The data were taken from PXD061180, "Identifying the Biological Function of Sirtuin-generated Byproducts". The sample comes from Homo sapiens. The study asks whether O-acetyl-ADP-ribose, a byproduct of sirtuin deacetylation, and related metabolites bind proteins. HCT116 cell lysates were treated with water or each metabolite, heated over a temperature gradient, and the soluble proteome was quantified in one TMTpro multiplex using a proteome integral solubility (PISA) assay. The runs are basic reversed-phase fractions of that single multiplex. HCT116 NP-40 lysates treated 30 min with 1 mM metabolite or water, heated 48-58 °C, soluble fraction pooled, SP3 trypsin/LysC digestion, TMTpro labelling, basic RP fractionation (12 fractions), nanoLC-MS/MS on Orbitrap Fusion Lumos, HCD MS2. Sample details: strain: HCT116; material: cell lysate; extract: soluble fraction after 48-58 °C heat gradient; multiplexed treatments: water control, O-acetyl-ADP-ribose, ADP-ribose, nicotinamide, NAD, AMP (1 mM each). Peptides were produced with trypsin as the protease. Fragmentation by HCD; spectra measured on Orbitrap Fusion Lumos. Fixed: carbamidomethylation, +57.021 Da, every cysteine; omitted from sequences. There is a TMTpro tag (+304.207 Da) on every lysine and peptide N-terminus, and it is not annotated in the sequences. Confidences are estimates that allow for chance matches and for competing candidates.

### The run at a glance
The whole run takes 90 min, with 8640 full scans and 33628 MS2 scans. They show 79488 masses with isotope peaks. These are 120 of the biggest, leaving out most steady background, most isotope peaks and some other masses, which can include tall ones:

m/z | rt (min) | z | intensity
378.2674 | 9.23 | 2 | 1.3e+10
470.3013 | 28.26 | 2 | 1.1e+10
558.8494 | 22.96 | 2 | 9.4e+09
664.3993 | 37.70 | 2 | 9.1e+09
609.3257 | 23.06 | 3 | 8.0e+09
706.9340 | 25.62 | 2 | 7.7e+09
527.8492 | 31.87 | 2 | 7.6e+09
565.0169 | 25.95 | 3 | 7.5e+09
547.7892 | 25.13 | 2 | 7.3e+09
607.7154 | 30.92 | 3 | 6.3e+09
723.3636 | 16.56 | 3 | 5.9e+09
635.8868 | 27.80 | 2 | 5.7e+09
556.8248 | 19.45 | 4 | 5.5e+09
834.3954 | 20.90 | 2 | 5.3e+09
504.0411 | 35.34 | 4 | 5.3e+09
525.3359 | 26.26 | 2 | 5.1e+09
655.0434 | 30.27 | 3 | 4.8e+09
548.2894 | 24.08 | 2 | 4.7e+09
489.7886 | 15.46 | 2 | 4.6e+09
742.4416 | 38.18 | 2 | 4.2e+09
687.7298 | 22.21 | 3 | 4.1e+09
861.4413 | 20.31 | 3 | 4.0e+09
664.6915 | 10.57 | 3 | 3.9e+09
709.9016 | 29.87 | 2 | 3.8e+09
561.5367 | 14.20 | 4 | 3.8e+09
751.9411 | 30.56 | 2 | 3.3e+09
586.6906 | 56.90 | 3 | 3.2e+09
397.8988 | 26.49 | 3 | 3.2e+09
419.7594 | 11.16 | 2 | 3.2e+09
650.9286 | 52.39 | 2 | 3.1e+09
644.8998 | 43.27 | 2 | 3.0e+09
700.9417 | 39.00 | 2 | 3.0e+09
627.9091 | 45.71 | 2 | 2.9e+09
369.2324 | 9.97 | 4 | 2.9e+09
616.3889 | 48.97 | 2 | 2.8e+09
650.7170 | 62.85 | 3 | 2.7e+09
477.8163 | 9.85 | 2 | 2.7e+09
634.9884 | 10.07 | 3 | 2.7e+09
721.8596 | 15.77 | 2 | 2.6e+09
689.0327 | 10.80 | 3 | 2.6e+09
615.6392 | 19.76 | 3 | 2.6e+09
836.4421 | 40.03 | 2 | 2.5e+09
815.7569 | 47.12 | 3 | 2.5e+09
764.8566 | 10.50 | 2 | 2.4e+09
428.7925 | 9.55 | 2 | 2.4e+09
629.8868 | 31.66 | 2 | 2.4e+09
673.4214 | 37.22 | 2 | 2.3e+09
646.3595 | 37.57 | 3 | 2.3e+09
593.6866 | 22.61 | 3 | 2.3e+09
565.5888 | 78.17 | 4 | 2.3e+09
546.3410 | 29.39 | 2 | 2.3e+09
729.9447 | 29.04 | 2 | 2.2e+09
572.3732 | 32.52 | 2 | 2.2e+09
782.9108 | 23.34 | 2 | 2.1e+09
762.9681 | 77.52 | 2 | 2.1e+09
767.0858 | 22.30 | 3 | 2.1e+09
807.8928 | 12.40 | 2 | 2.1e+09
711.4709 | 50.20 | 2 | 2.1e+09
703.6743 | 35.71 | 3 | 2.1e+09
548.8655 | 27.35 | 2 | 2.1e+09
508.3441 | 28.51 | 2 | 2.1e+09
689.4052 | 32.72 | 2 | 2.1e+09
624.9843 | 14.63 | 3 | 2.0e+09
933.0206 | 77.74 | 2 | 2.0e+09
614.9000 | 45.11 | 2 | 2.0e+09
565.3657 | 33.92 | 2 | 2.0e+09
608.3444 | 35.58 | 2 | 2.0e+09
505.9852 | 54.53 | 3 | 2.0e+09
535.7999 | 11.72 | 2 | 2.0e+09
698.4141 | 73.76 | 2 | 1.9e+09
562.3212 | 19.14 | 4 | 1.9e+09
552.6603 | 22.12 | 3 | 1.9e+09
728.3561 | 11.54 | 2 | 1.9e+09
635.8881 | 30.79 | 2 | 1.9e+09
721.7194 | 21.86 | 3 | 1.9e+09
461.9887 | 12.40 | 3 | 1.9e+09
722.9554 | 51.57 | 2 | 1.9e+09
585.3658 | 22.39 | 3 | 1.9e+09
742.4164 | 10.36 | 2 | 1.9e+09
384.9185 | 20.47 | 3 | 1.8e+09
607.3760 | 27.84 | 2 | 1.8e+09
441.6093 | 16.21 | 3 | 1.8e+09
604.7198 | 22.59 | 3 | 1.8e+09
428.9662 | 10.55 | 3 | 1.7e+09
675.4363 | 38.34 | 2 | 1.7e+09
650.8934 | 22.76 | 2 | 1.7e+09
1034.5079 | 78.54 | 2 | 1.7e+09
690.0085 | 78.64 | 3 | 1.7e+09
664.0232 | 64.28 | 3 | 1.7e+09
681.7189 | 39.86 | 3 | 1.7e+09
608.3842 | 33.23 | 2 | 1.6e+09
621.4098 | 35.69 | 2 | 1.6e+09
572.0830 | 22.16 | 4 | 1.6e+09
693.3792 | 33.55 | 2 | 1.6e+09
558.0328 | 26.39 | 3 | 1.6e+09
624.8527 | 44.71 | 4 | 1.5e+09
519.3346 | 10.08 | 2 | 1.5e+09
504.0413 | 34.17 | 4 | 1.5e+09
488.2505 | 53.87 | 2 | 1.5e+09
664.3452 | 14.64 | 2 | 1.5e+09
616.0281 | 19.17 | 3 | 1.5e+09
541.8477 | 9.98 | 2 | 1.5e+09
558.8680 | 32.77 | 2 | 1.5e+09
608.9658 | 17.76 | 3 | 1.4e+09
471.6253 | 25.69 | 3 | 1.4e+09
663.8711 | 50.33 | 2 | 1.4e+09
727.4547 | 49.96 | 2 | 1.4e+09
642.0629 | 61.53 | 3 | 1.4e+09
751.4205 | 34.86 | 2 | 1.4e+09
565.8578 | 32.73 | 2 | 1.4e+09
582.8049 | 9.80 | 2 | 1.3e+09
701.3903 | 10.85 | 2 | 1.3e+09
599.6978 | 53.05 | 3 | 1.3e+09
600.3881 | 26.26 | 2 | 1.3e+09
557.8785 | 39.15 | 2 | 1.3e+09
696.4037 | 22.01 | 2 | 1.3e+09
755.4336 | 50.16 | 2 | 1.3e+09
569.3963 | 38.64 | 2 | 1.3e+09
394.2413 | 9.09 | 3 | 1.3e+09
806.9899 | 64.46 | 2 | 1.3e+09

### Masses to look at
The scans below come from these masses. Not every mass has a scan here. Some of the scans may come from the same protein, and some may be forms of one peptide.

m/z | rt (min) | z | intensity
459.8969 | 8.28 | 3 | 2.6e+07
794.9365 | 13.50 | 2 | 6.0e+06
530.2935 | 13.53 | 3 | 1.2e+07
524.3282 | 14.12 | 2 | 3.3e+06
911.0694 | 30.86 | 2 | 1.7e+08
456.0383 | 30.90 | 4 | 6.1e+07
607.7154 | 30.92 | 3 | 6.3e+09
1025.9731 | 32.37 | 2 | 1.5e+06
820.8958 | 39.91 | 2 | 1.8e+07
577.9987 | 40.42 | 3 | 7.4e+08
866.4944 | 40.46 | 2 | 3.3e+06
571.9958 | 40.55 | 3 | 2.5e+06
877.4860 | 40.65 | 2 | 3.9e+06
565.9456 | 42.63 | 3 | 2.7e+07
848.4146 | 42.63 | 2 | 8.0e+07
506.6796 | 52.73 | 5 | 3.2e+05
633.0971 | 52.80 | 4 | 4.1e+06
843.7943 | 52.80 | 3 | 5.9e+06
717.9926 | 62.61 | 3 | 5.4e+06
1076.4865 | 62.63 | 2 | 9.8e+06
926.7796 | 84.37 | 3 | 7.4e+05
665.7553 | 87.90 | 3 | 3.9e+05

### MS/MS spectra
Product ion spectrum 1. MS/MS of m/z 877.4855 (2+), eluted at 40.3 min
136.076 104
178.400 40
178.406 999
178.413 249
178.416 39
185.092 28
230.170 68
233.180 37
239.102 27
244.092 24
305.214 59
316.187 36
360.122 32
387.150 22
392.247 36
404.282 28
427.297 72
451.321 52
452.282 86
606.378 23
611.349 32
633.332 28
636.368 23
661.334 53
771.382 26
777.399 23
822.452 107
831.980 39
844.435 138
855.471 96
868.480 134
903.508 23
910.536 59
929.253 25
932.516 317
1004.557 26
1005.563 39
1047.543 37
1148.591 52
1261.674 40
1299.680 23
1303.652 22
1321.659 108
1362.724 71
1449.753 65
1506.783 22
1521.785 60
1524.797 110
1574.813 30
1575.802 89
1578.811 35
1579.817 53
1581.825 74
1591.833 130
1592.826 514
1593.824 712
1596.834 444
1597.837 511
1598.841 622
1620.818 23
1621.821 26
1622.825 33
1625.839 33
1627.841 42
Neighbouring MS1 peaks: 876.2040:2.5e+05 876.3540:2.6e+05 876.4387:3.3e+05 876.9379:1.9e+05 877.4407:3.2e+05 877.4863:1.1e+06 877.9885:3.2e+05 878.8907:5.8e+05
Potential peptides:
1) STLTDSLVCK with a sodium ion in place of a proton (+21.982 Da); the site is not settled (0.40)
2) something else (0.60)
Protein: Elongation factor 2 (EEF2, P13639), if the peptide is right
Ion assignments:
  451.321 y1+ +K
  611.349 y2+ +C
  910.536 y5+ +SLV
  1047.543 y6+ +D(na)
  1148.591 y7+ +T
  1261.674 y8+ +L
  1362.724 y9+ +T
  392.247 b1+ +S
  606.378 b3+ +TL
  844.435 b5+ +TD(na)
  1303.652 b9+
  868.480 p-H2O++
  305.214 whole tag

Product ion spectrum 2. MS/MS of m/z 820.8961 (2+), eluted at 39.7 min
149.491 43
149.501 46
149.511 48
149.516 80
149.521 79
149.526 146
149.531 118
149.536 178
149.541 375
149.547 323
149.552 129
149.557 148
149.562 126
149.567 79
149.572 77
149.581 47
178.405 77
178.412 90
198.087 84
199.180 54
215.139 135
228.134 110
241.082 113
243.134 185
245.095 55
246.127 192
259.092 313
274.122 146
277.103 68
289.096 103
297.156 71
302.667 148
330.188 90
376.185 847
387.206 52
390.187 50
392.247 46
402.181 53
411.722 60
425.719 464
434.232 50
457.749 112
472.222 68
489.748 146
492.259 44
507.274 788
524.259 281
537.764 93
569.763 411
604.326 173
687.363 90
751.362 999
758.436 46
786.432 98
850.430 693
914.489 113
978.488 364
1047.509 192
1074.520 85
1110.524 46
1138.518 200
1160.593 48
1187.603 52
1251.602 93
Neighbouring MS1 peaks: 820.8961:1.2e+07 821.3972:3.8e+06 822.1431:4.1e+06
Potential peptides:
1) SDPM(ox)VQCIIEE (0.99)
Protein: Elongation factor 2 (EEF2, P13639)
Ion assignments:
  277.103 y2+ +EE
  390.187 y3+ +I
  392.247 b1+ +S
  507.274 b2+ +D
  604.326 b3+ +P
  751.362 b4+ +M(ox)
  850.430 b5+ +V
  978.488 b6+ +Q
  1138.518 b7+ +C
  1251.602 b8+ +I
  259.092 y2-H2O+
  687.363 b4-CH4SO+
  786.432 b5-CH4SO+
  914.489 b6-CH4SO+
  1074.520 b7-CH4SO+
  1187.603 b8-CH4SO+
  1110.524 a7+
  387.206 CII internal
  402.181 QCI internal
  472.222 PM(ox)VQ internal

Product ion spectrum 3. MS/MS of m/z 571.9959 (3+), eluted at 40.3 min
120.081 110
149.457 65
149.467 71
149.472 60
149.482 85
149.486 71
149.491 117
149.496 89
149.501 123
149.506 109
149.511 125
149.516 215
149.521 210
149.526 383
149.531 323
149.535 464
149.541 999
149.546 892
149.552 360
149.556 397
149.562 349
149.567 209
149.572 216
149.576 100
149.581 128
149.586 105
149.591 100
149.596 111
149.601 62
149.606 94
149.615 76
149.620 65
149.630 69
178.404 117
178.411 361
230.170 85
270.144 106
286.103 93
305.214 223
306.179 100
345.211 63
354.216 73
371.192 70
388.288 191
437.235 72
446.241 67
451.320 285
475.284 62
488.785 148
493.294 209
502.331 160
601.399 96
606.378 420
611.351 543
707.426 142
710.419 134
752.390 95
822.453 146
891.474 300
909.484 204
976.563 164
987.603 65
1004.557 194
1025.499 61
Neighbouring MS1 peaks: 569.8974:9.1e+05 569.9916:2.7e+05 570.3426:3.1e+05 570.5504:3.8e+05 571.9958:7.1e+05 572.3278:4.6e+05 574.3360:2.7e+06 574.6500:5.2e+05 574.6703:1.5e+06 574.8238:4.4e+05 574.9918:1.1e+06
Potential peptides:
1) STLTDS(-h2o)LVCK (0.80)
2) something else (0.20)
Protein: Elongation factor 2 (EEF2, P13639), if the peptide is right
Ion assignments:
  451.320 y1+ +K
  611.351 y2+ +C
  306.179 y2++
  710.419 y3+ +V
  493.294 b2+ +ST
  606.378 b3+ +L
  707.426 b4+ +T
  822.453 b5+ +D
  891.474 b6+ +S(-h2o)
  1004.557 b7+ +L
  475.284 b2-H2O+
  976.563 a7+
  286.103 TDS(-h2o) internal
  305.214 whole tag

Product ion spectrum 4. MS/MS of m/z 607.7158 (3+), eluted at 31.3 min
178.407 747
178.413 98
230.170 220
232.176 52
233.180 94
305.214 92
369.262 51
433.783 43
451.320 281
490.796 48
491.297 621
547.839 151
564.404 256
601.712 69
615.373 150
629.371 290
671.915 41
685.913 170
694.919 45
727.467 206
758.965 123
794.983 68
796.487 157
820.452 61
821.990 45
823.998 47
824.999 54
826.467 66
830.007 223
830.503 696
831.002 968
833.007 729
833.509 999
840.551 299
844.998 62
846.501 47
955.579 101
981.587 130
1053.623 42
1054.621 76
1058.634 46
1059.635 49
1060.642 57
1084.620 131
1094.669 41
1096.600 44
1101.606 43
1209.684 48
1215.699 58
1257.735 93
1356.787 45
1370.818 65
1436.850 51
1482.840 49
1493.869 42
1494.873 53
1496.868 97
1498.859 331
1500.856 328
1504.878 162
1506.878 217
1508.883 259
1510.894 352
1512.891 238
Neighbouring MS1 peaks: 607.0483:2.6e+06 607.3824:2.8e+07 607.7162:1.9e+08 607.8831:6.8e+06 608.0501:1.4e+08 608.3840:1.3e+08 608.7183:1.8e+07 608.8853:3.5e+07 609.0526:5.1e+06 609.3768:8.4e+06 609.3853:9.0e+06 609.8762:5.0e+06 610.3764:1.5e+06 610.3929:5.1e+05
Potential peptides:
1) KEDLYLK (0.99)
Protein: Elongation factor 2 (EEF2, P13639)
Ion assignments:
  451.320 y1+ +K
  564.404 y2+ +L
  727.467 y3+ +Y
  840.551 y4+ +L
  955.579 y5+ +D
  1084.620 y6+ +E
  369.262 b1++ +K
  433.783 b2++ +E
  981.587 b3+ +D
  491.297 b3++
  1094.669 b4+ +L
  547.839 b4++
  1257.735 b5+ +Y
  629.371 b5++
  1370.818 b6+ +L
  685.913 b6++
  601.712 p-H2O+++
  305.214 whole tag

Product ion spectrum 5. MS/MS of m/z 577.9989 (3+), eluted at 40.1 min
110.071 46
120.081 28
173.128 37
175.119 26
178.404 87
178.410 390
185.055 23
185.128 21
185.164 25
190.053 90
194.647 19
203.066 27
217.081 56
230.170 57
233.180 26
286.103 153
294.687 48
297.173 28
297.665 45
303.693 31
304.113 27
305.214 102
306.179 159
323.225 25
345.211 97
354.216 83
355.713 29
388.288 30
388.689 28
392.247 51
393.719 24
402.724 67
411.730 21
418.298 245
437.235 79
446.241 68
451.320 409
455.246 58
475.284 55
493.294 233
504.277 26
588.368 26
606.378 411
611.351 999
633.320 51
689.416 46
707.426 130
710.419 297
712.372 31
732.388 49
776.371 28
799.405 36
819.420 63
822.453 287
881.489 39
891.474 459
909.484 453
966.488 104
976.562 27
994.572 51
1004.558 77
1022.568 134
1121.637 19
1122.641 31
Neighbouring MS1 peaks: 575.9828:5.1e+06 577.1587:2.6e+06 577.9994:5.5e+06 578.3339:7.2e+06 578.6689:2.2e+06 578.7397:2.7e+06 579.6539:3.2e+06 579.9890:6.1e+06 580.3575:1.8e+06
Potential peptides:
1) STLTDSLVCK (0.99)
Protein: Elongation factor 2 (EEF2, P13639)
Ion assignments:
  451.320 y1+ +K
  611.351 y2+ +C
  306.179 y2++
  710.419 y3+ +V
  355.713 y3++
  392.247 b1+ +S
  493.294 b2+ +T
  606.378 b3+ +L
  707.426 b4+ +T
  822.453 b5+ +D
  909.484 b6+ +S
  1022.568 b7+ +L
  1121.637 b8+ +V
  297.665 y2-NH3++
  504.277 y6-H2O++
  475.284 b2-H2O+
  588.368 b3-H2O+
  689.416 b4-H2O+
  891.474 b6-H2O+
  1004.558 b7-H2O+
  881.489 a6+
  994.572 a7+
  185.055 DS-H2O internal
  203.066 DS internal
  217.081 TD internal
  286.103 TDS-H2O internal
  304.113 TDS internal
  305.214 whole tag

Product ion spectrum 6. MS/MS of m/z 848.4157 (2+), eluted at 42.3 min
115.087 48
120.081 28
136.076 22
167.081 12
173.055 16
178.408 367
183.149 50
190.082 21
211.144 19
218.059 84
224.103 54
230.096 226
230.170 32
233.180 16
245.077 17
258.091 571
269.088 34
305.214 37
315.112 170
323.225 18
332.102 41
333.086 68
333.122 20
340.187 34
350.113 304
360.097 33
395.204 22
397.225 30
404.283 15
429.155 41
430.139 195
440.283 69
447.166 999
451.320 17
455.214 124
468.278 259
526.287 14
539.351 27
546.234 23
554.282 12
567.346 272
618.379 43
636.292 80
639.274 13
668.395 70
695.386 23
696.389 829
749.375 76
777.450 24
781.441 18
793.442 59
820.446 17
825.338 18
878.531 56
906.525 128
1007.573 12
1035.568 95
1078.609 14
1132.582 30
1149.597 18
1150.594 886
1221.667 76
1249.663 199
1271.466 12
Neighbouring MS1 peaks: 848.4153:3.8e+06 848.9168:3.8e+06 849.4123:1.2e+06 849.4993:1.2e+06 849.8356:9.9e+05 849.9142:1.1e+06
Potential peptides:
1) YVEPIEDVPCGN (0.99)
Protein: Elongation factor 2 (EEF2, P13639)
Ion assignments:
  190.082 y2+ +GN
  350.113 y3+ +C
  447.166 y4+ +P
  546.234 y5+ +V
  468.278 b1+ +Y
  567.346 b2+ +V
  696.389 b3+ +E
  793.442 b4+ +P
  906.525 b5+ +I
  1035.568 b6+ +E
  1150.594 b7+ +D
  1249.663 b8+ +V
  173.055 y2-NH3+
  332.102 y3-H2O+
  333.086 y3-NH3+
  429.155 y4-H2O+
  430.139 y4-NH3+
  1132.582 b7-H2O+
  440.283 a1+
  539.351 a2+
  668.395 a3+
  878.531 a5+
  1007.573 a6+
  1221.667 a8+
  183.149 PI-CO internal
  211.144 PI internal
  218.059 CG internal
  230.096 PC-CO internal
  245.077 ED internal
  258.091 PC internal
  315.112 PCG internal
  340.187 EPI internal
  455.214 PIED internal
  554.282 PIEDV internal
  136.076 imm(Y)
  305.214 whole tag

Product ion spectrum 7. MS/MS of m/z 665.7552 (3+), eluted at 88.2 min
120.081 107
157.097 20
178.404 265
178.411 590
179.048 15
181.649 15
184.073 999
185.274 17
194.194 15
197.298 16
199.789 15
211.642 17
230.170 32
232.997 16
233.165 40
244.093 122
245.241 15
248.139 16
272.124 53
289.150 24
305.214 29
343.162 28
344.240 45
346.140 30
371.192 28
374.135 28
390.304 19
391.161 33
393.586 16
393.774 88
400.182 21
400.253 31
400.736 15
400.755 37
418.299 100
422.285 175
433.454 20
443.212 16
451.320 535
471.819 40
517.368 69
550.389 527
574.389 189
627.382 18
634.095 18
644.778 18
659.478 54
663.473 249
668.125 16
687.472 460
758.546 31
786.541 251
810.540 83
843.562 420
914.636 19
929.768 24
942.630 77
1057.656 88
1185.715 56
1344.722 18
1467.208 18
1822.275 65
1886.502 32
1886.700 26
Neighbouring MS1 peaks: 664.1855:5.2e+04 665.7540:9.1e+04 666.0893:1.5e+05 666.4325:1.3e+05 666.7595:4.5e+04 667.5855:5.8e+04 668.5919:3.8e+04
Potential peptides:
1) IVGLVGVDQFLVK (0.99)
Protein: Elongation factor 2 (EEF2, P13639)
Ion assignments:
  451.320 y1+ +K
  550.389 y2+ +V
  663.473 y3+ +L
  810.540 y4+ +F
  418.299 b1+ +I
  517.368 b2+ +V
  574.389 b3+ +G
  687.472 b4+ +L
  786.541 b5+ +V
  843.562 b6+ +G
  942.630 b7+ +V
  1057.656 b8+ +D
  1185.715 b9+ +Q
  390.304 a1+
  659.478 a4+
  758.546 a5+
  914.636 a7+
  157.097 VG internal
  244.093 DQ internal
  272.124 GVD internal
  343.162 VDQ internal
  371.192 VGVD internal
  391.161 DQF internal
  400.182 GVDQ internal
  120.081 imm(F)
  305.214 whole tag

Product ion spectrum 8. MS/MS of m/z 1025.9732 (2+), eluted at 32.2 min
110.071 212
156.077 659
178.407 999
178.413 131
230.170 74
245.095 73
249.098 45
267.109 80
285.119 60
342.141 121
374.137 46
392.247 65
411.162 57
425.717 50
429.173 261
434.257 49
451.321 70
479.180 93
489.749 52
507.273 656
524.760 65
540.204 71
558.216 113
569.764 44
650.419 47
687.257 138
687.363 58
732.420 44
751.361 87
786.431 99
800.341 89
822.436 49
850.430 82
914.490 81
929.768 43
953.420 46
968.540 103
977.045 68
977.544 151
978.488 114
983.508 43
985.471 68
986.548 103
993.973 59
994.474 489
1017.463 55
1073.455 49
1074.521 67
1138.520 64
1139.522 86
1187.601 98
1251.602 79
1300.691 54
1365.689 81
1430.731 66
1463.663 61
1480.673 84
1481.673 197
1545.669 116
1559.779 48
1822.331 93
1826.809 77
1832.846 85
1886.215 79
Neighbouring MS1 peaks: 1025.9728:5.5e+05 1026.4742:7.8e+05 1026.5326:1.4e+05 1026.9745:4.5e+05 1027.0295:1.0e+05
Against scan 2, this peptide measures about 410.15 Da heavier. Shared peaks include scan 2's b1+, b2+, b4+, b5+, b6+, b7+ and b8+. Moved by the same mass: that scan's y2+ to 687.257 (y6+ here), y3+ to 800.341 (y7+ here).
Potential peptides:
1) SDPM(ox)VQCIIEESGEH (0.98)
Protein: Elongation factor 2 (EEF2, P13639)
Ion assignments:
  156.077 y1+ +H
  285.119 y2+ +E
  342.141 y3+ +G
  429.173 y4+ +S
  558.216 y5+ +E
  687.257 y6+ +E
  800.341 y7+ +I
  1073.455 y9+ +CI
  392.247 b1+ +S
  507.273 b2+ +D
  751.361 b4+ +PM(ox)
  850.430 b5+ +V
  978.488 b6+ +Q
  1138.520 b7+ +C
  1251.602 b8+ +I
  267.109 y2-H2O+
  411.162 y4-H2O+
  540.204 y5-H2O+
  1480.673 y13-CH4SO+
  687.363 b4-CH4SO+
  786.431 b5-CH4SO+
  914.490 b6-CH4SO+
  1074.521 b7-CH4SO+
  1187.601 b8-CH4SO+
  1300.691 b9-CH4SO+
  822.436 a5+
  993.973 p-CH4SO++
  1017.463 p-NH3++
  245.095 PM(ox) internal
  110.071 imm(H)
  1139.522 b7+ 13C

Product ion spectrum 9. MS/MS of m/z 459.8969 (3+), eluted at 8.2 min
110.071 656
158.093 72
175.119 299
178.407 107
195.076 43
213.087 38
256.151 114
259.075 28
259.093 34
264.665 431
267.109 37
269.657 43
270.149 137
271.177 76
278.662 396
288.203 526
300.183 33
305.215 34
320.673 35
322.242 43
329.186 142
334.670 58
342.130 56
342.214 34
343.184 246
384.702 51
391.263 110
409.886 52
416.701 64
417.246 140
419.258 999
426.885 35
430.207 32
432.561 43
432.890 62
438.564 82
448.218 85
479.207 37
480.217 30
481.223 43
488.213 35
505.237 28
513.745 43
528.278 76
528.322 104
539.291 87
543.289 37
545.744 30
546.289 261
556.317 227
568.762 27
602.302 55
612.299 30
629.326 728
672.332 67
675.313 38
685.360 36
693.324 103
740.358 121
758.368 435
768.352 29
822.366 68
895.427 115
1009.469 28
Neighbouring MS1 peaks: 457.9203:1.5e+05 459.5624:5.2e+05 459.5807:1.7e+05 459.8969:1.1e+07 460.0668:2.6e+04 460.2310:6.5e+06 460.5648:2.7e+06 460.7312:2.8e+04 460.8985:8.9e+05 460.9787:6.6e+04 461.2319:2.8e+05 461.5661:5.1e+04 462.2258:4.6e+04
Potential peptides:
1) NHEM(ox)EEIR (0.99)
Protein: Structural maintenance of chromosomes protein 1A (SMC1A, Q14683)
Ion assignments:
  175.119 y1+ +R
  288.203 y2+ +I
  417.246 y3+ +E
  546.289 y4+ +E
  693.324 y5+ +M(ox)
  822.366 y6+ +E
  480.217 y7++ +H
  419.258 b1+ +N
  556.317 b2+ +H
  278.662 b2++
  685.360 b3+ +E
  343.184 b3++
  416.701 b4++ +M(ox)
  481.223 b5++ +E
  545.744 b6++ +E
  158.093 y1-NH3+
  271.177 y2-NH3+
  528.278 y4-H2O+
  629.326 y5-CH4SO+
  675.313 y5-H2O+
  758.368 y6-CH4SO+
  895.427 y7-CH4SO+
  448.218 y7-CH4SO++
  539.291 b2-NH3+
  269.657 b2-H2O++
  270.149 b2-NH3++
  334.670 b3-NH3++
  391.263 a1+
  528.322 a2+
  438.564 p-CH4SO+++
  259.093 EE internal
  267.109 HE internal
  110.071 imm(H)
  305.215 whole tag

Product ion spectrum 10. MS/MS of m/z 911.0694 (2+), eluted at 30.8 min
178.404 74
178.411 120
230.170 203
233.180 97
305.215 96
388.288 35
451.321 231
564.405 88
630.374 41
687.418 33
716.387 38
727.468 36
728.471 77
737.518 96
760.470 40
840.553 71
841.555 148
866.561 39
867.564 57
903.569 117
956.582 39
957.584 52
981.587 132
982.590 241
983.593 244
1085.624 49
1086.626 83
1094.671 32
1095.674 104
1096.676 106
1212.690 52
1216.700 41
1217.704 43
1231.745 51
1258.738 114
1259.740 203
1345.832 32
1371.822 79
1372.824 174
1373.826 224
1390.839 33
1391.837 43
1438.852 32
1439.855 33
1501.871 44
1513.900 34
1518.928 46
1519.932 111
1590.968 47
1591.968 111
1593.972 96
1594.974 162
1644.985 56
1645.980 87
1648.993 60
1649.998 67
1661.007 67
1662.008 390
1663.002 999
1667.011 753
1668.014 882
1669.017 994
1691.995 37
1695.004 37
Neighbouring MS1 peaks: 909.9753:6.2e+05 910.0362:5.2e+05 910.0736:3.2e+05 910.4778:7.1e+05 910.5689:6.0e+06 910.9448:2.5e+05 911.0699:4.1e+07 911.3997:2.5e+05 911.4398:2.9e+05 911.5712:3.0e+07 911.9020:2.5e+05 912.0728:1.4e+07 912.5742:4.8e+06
The same neutral mass as scan 4, in a different charge state. Shared peaks include scan 4's b3+, b4+, y1+, y2+, y3+ and y4+.
Potential peptides:
1) KEDLYLK (0.80)
2) something else (0.20)
Protein: Elongation factor 2 (EEF2, P13639), if the peptide is right
Ion assignments:
  451.321 y1+ +K
  564.405 y2+ +L
  727.468 y3+ +Y
  840.553 y4+ +L
  737.518 b1+ +K
  866.561 b2+ +E
  981.587 b3+ +D
  1094.671 b4+ +L
  305.215 whole tag

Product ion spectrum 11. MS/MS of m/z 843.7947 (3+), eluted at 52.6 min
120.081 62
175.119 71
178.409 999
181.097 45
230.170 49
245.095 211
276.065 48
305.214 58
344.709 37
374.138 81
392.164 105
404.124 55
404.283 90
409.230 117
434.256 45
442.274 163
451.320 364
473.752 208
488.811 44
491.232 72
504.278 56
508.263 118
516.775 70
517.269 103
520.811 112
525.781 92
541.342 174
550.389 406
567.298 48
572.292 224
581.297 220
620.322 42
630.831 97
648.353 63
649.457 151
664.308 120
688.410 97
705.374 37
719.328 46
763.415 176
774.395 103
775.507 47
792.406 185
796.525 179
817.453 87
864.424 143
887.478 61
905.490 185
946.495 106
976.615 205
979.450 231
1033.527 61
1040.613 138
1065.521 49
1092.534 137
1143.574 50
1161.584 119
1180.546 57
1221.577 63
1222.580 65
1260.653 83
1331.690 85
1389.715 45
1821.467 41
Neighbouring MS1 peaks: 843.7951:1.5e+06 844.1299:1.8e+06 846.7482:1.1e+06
Potential peptides:
1) HVFEESQVAGTPM(ox)FVVK (0.95)
Protein: Elongation factor 2 (EEF2, P13639)
Ion assignments:
  451.320 y1+ +K
  550.389 y2+ +V
  649.457 y3+ +V
  796.525 y4+ +F
  1040.613 y6+ +PM(ox)
  520.811 y6++
  442.274 b1+ +H
  541.342 b2+ +V
  688.410 b3+ +F
  344.709 b3++
  817.453 b4+ +E
  409.230 b4++
  946.495 b5+ +E
  473.752 b5++
  1033.527 b6+ +S
  517.269 b6++
  1161.584 b7+ +Q
  581.297 b7++
  1260.653 b8+ +V
  630.831 b8++
  1331.690 b9+ +A
  976.615 y6-CH4SO+
  488.811 y6-CH4SO++
  508.263 b6-H2O++
  1143.574 b7-H2O+
  572.292 b7-H2O++
  245.095 PM(ox) internal
  392.164 PM(ox)F internal
  491.232 PM(ox)FV internal
  120.081 imm(F)
  305.214 whole tag

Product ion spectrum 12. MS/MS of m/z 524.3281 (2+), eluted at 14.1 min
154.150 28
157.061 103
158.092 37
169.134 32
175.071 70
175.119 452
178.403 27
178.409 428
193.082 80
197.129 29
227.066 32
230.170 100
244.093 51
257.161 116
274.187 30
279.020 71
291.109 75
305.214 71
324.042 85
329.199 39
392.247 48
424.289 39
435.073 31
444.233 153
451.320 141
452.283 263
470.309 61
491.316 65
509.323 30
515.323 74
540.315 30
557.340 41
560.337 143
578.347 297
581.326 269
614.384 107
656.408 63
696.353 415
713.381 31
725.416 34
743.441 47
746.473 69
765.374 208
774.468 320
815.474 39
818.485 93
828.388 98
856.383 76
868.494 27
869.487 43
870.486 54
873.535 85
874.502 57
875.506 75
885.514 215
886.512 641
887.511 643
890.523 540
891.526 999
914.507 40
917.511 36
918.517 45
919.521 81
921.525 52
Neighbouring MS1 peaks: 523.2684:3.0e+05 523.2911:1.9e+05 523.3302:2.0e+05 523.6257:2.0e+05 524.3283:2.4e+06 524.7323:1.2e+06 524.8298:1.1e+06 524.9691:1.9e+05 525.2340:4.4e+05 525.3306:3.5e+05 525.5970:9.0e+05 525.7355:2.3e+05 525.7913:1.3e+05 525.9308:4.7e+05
Potential peptides:
1) SVSPVVR (0.95)
Protein: Elongation factor 2 (EEF2, P13639)
Ion assignments:
  175.119 y1+ +R
  274.187 y2+ +V
  470.309 y4+ +PV
  557.340 y5+ +S
  656.408 y6+ +V
  392.247 b1+ +S
  491.316 b2+ +V
  578.347 b3+ +S
  774.468 b5+ +PV
  873.535 b6+ +V
  158.092 y1-NH3+
  257.161 y2-NH3+
  540.315 y5-NH3+
  560.337 b3-H2O+
  746.473 a5+
  515.323 p-H2O++
  305.214 whole tag

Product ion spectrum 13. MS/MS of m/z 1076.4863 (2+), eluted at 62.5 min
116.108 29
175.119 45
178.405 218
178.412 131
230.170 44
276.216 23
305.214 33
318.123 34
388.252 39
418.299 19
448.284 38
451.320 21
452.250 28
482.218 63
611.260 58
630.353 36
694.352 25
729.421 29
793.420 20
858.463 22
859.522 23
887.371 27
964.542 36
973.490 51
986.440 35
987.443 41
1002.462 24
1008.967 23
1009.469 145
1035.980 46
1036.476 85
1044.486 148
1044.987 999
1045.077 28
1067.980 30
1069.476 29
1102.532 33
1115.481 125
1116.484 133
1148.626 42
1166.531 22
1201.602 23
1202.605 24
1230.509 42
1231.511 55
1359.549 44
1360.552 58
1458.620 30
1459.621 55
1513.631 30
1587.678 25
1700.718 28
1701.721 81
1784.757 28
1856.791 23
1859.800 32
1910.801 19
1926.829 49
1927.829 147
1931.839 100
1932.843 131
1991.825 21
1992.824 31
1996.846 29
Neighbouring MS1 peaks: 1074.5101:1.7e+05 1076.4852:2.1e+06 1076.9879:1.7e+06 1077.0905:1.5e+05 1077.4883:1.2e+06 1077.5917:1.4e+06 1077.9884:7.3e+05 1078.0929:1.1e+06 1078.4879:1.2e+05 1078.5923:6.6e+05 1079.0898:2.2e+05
Potential peptides:
1) M(ox)NQVEDEVFEEFCR (0.99)
Protein: Structural maintenance of chromosomes protein 1A (SMC1A, Q14683)
Ion assignments:
  175.119 y1+ +R
  482.218 y3+ +FC
  611.260 y4+ +E
  887.371 y6+ +FE
  986.440 y7+ +V
  1115.481 y8+ +E
  1230.509 y9+ +D
  1359.549 y10+ +E
  1458.620 y11+ +V
  1700.718 y13+ +NQ
  452.250 b1+ +M(ox)
  694.352 b3+ +NQ
  793.420 b4+ +V
  1166.531 b7+ +EDE
  318.123 y2-NH3+
  630.353 b3-CH4SO+
  729.421 b4-CH4SO+
  858.463 b5-CH4SO+
  973.490 b6-CH4SO+
  1102.532 b7-CH4SO+
  1201.602 b8-CH4SO+
  1044.486 p-CH4SO++
  1067.980 p-NH3++
  305.214 whole tag
  987.443 y7+ 13C
  1116.484 y8+ 13C
  1202.605 b8-CH4SO+ 13C
  1231.511 y9+ 13C
  1360.552 y10+ 13C

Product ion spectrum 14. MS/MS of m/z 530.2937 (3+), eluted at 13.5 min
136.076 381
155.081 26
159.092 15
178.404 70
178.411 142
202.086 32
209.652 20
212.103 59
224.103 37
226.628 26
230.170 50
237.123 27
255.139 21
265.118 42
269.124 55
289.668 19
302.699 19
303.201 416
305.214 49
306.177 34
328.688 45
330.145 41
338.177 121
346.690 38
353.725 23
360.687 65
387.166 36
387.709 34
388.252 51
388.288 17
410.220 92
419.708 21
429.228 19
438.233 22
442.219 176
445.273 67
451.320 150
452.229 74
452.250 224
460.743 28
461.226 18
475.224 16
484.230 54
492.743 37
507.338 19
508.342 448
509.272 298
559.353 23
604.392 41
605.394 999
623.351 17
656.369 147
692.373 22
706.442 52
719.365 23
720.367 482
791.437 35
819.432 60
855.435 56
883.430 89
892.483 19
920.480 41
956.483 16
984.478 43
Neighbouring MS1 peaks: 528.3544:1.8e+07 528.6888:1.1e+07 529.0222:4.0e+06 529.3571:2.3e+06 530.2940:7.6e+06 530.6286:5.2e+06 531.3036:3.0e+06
Potential peptides:
1) M(ox)GPNYTPGK (0.99)
Protein: Elongation factor 2 (EEF2, P13639)
Ion assignments:
  451.320 y1+ +K
  508.342 y2+ +G
  605.394 y3+ +P
  303.201 y3++
  706.442 y4+ +T
  353.725 y4++
  452.250 b1+ +M(ox)
  509.272 b2+ +G
  720.367 b4+ +PN
  883.430 b5+ +Y
  984.478 b6+ +T
  445.273 b2-CH4SO+
  656.369 b4-CH4SO+
  819.432 b5-CH4SO+
  920.480 b6-CH4SO+
  692.373 a4+
  855.435 a5+
  956.483 a6+
  155.081 GP internal
  212.103 PN internal
  237.123 YT-CO internal
  265.118 YT internal
  269.124 GPN internal
  136.076 imm(Y)
  305.214 whole tag

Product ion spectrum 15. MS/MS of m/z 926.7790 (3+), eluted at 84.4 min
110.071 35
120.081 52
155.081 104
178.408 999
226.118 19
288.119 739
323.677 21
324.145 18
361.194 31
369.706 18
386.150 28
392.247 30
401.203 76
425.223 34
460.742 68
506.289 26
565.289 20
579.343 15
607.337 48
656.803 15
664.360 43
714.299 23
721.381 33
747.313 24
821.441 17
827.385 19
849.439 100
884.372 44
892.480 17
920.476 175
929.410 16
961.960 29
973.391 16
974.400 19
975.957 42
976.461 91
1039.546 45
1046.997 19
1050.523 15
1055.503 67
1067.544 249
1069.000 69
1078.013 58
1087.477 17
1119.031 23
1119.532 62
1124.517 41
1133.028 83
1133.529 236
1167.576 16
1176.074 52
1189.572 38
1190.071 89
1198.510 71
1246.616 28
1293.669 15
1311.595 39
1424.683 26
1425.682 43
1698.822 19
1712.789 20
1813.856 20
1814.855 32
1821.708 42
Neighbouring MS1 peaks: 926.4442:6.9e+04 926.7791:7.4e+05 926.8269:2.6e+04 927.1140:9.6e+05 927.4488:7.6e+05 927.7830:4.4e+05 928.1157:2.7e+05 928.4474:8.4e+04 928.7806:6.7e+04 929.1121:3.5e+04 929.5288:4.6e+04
Potential peptides:
1) SNTGGQAFPQCVFDHWQILPGD (0.99)
Protein: Elongation factor 2 (EEF2, P13639)
Ion assignments:
  288.119 y3+ +PGD
  401.203 y4+ +L
  392.247 b1+ +S
  506.289 b2+ +N
  607.337 b3+ +T
  664.360 b4+ +G
  721.381 b5+ +G
  849.439 b6+ +Q
  920.476 b7+ +A
  1067.544 b8+ +F
  1698.822 b13+
  1813.856 b14+ +D
  975.957 b15++ +H
  1069.000 b16++ +W
  1133.028 b17++ +Q
  1189.572 b18++ +I
  1050.523 b8-NH3+
  1124.517 b17-NH3++
  579.343 a3+
  821.441 a6+
  892.480 a7+
  1039.546 a8+
  155.081 PG internal
  226.118 PQ internal
  324.145 HW internal
  386.150 PQC internal
  565.289 HWQI internal
  747.313 PQCVFD internal
  110.071 imm(H)
  120.081 imm(F)
  976.461 b15++ 13C
  1190.071 b18++ 13C
  1814.855 b14+ 13C

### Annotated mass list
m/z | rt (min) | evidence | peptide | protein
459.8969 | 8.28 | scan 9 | NHEM(ox)EEIR | SMC1A
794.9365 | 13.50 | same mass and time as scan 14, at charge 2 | M(ox)GPNYTPGK | EEF2
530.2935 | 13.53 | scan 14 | M(ox)GPNYTPGK | EEF2
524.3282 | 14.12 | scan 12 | SVSPVVR | EEF2
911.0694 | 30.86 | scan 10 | KEDLYLK (uncertain) | EEF2, if the peptide is right
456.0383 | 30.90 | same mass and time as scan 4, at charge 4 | KEDLYLK | EEF2
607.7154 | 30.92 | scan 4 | KEDLYLK | EEF2
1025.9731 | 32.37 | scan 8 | SDPM(ox)VQCIIEESGEH | EEF2
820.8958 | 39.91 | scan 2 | SDPM(ox)VQCIIEE | EEF2
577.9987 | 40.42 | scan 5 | STLTDSLVCK | EEF2
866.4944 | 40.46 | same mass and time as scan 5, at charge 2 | STLTDSLVCK | EEF2
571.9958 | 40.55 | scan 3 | STLTDS(-h2o)LVCK (uncertain) | EEF2, if the peptide is right
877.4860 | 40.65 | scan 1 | STLTDSLVCK, carrying a sodium ion in place of a proton (+21.982 Da) at an undetermined site (only a guess) | EEF2, if the peptide is right
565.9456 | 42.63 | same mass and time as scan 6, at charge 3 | YVEPIEDVPCGN | EEF2
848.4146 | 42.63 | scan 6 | YVEPIEDVPCGN | EEF2
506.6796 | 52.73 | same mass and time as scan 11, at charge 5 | HVFEESQVAGTPM(ox)FVVK | EEF2
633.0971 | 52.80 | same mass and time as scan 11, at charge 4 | HVFEESQVAGTPM(ox)FVVK | EEF2
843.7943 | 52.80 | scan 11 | HVFEESQVAGTPM(ox)FVVK | EEF2
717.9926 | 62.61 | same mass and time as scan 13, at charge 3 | M(ox)NQVEDEVFEEFCR | SMC1A
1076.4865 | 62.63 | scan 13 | M(ox)NQVEDEVFEEFCR | SMC1A
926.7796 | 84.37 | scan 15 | SNTGGQAFPQCVFDHWQILPGD | EEF2
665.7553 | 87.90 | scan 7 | IVGLVGVDQFLVK | EEF2

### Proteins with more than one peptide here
- Scans 2, 4, 5, 6, 7, 8, 11, 12, 14 and 15: 10 peptides of Elongation factor 2 (EEF2, P13639). These scans cover residues 33-42, 430-445, 457-481, 500-506, 530-544, 769-785 and 802-823 of its 858 residues. Scans 1, 3 and 10 may belong here too.
- Scans 9 and 13: 2 peptides of Structural maintenance of chromosomes protein 1A (SMC1A, Q14683). These scans cover residues 769-782 and 888-895 of its 1233 residues.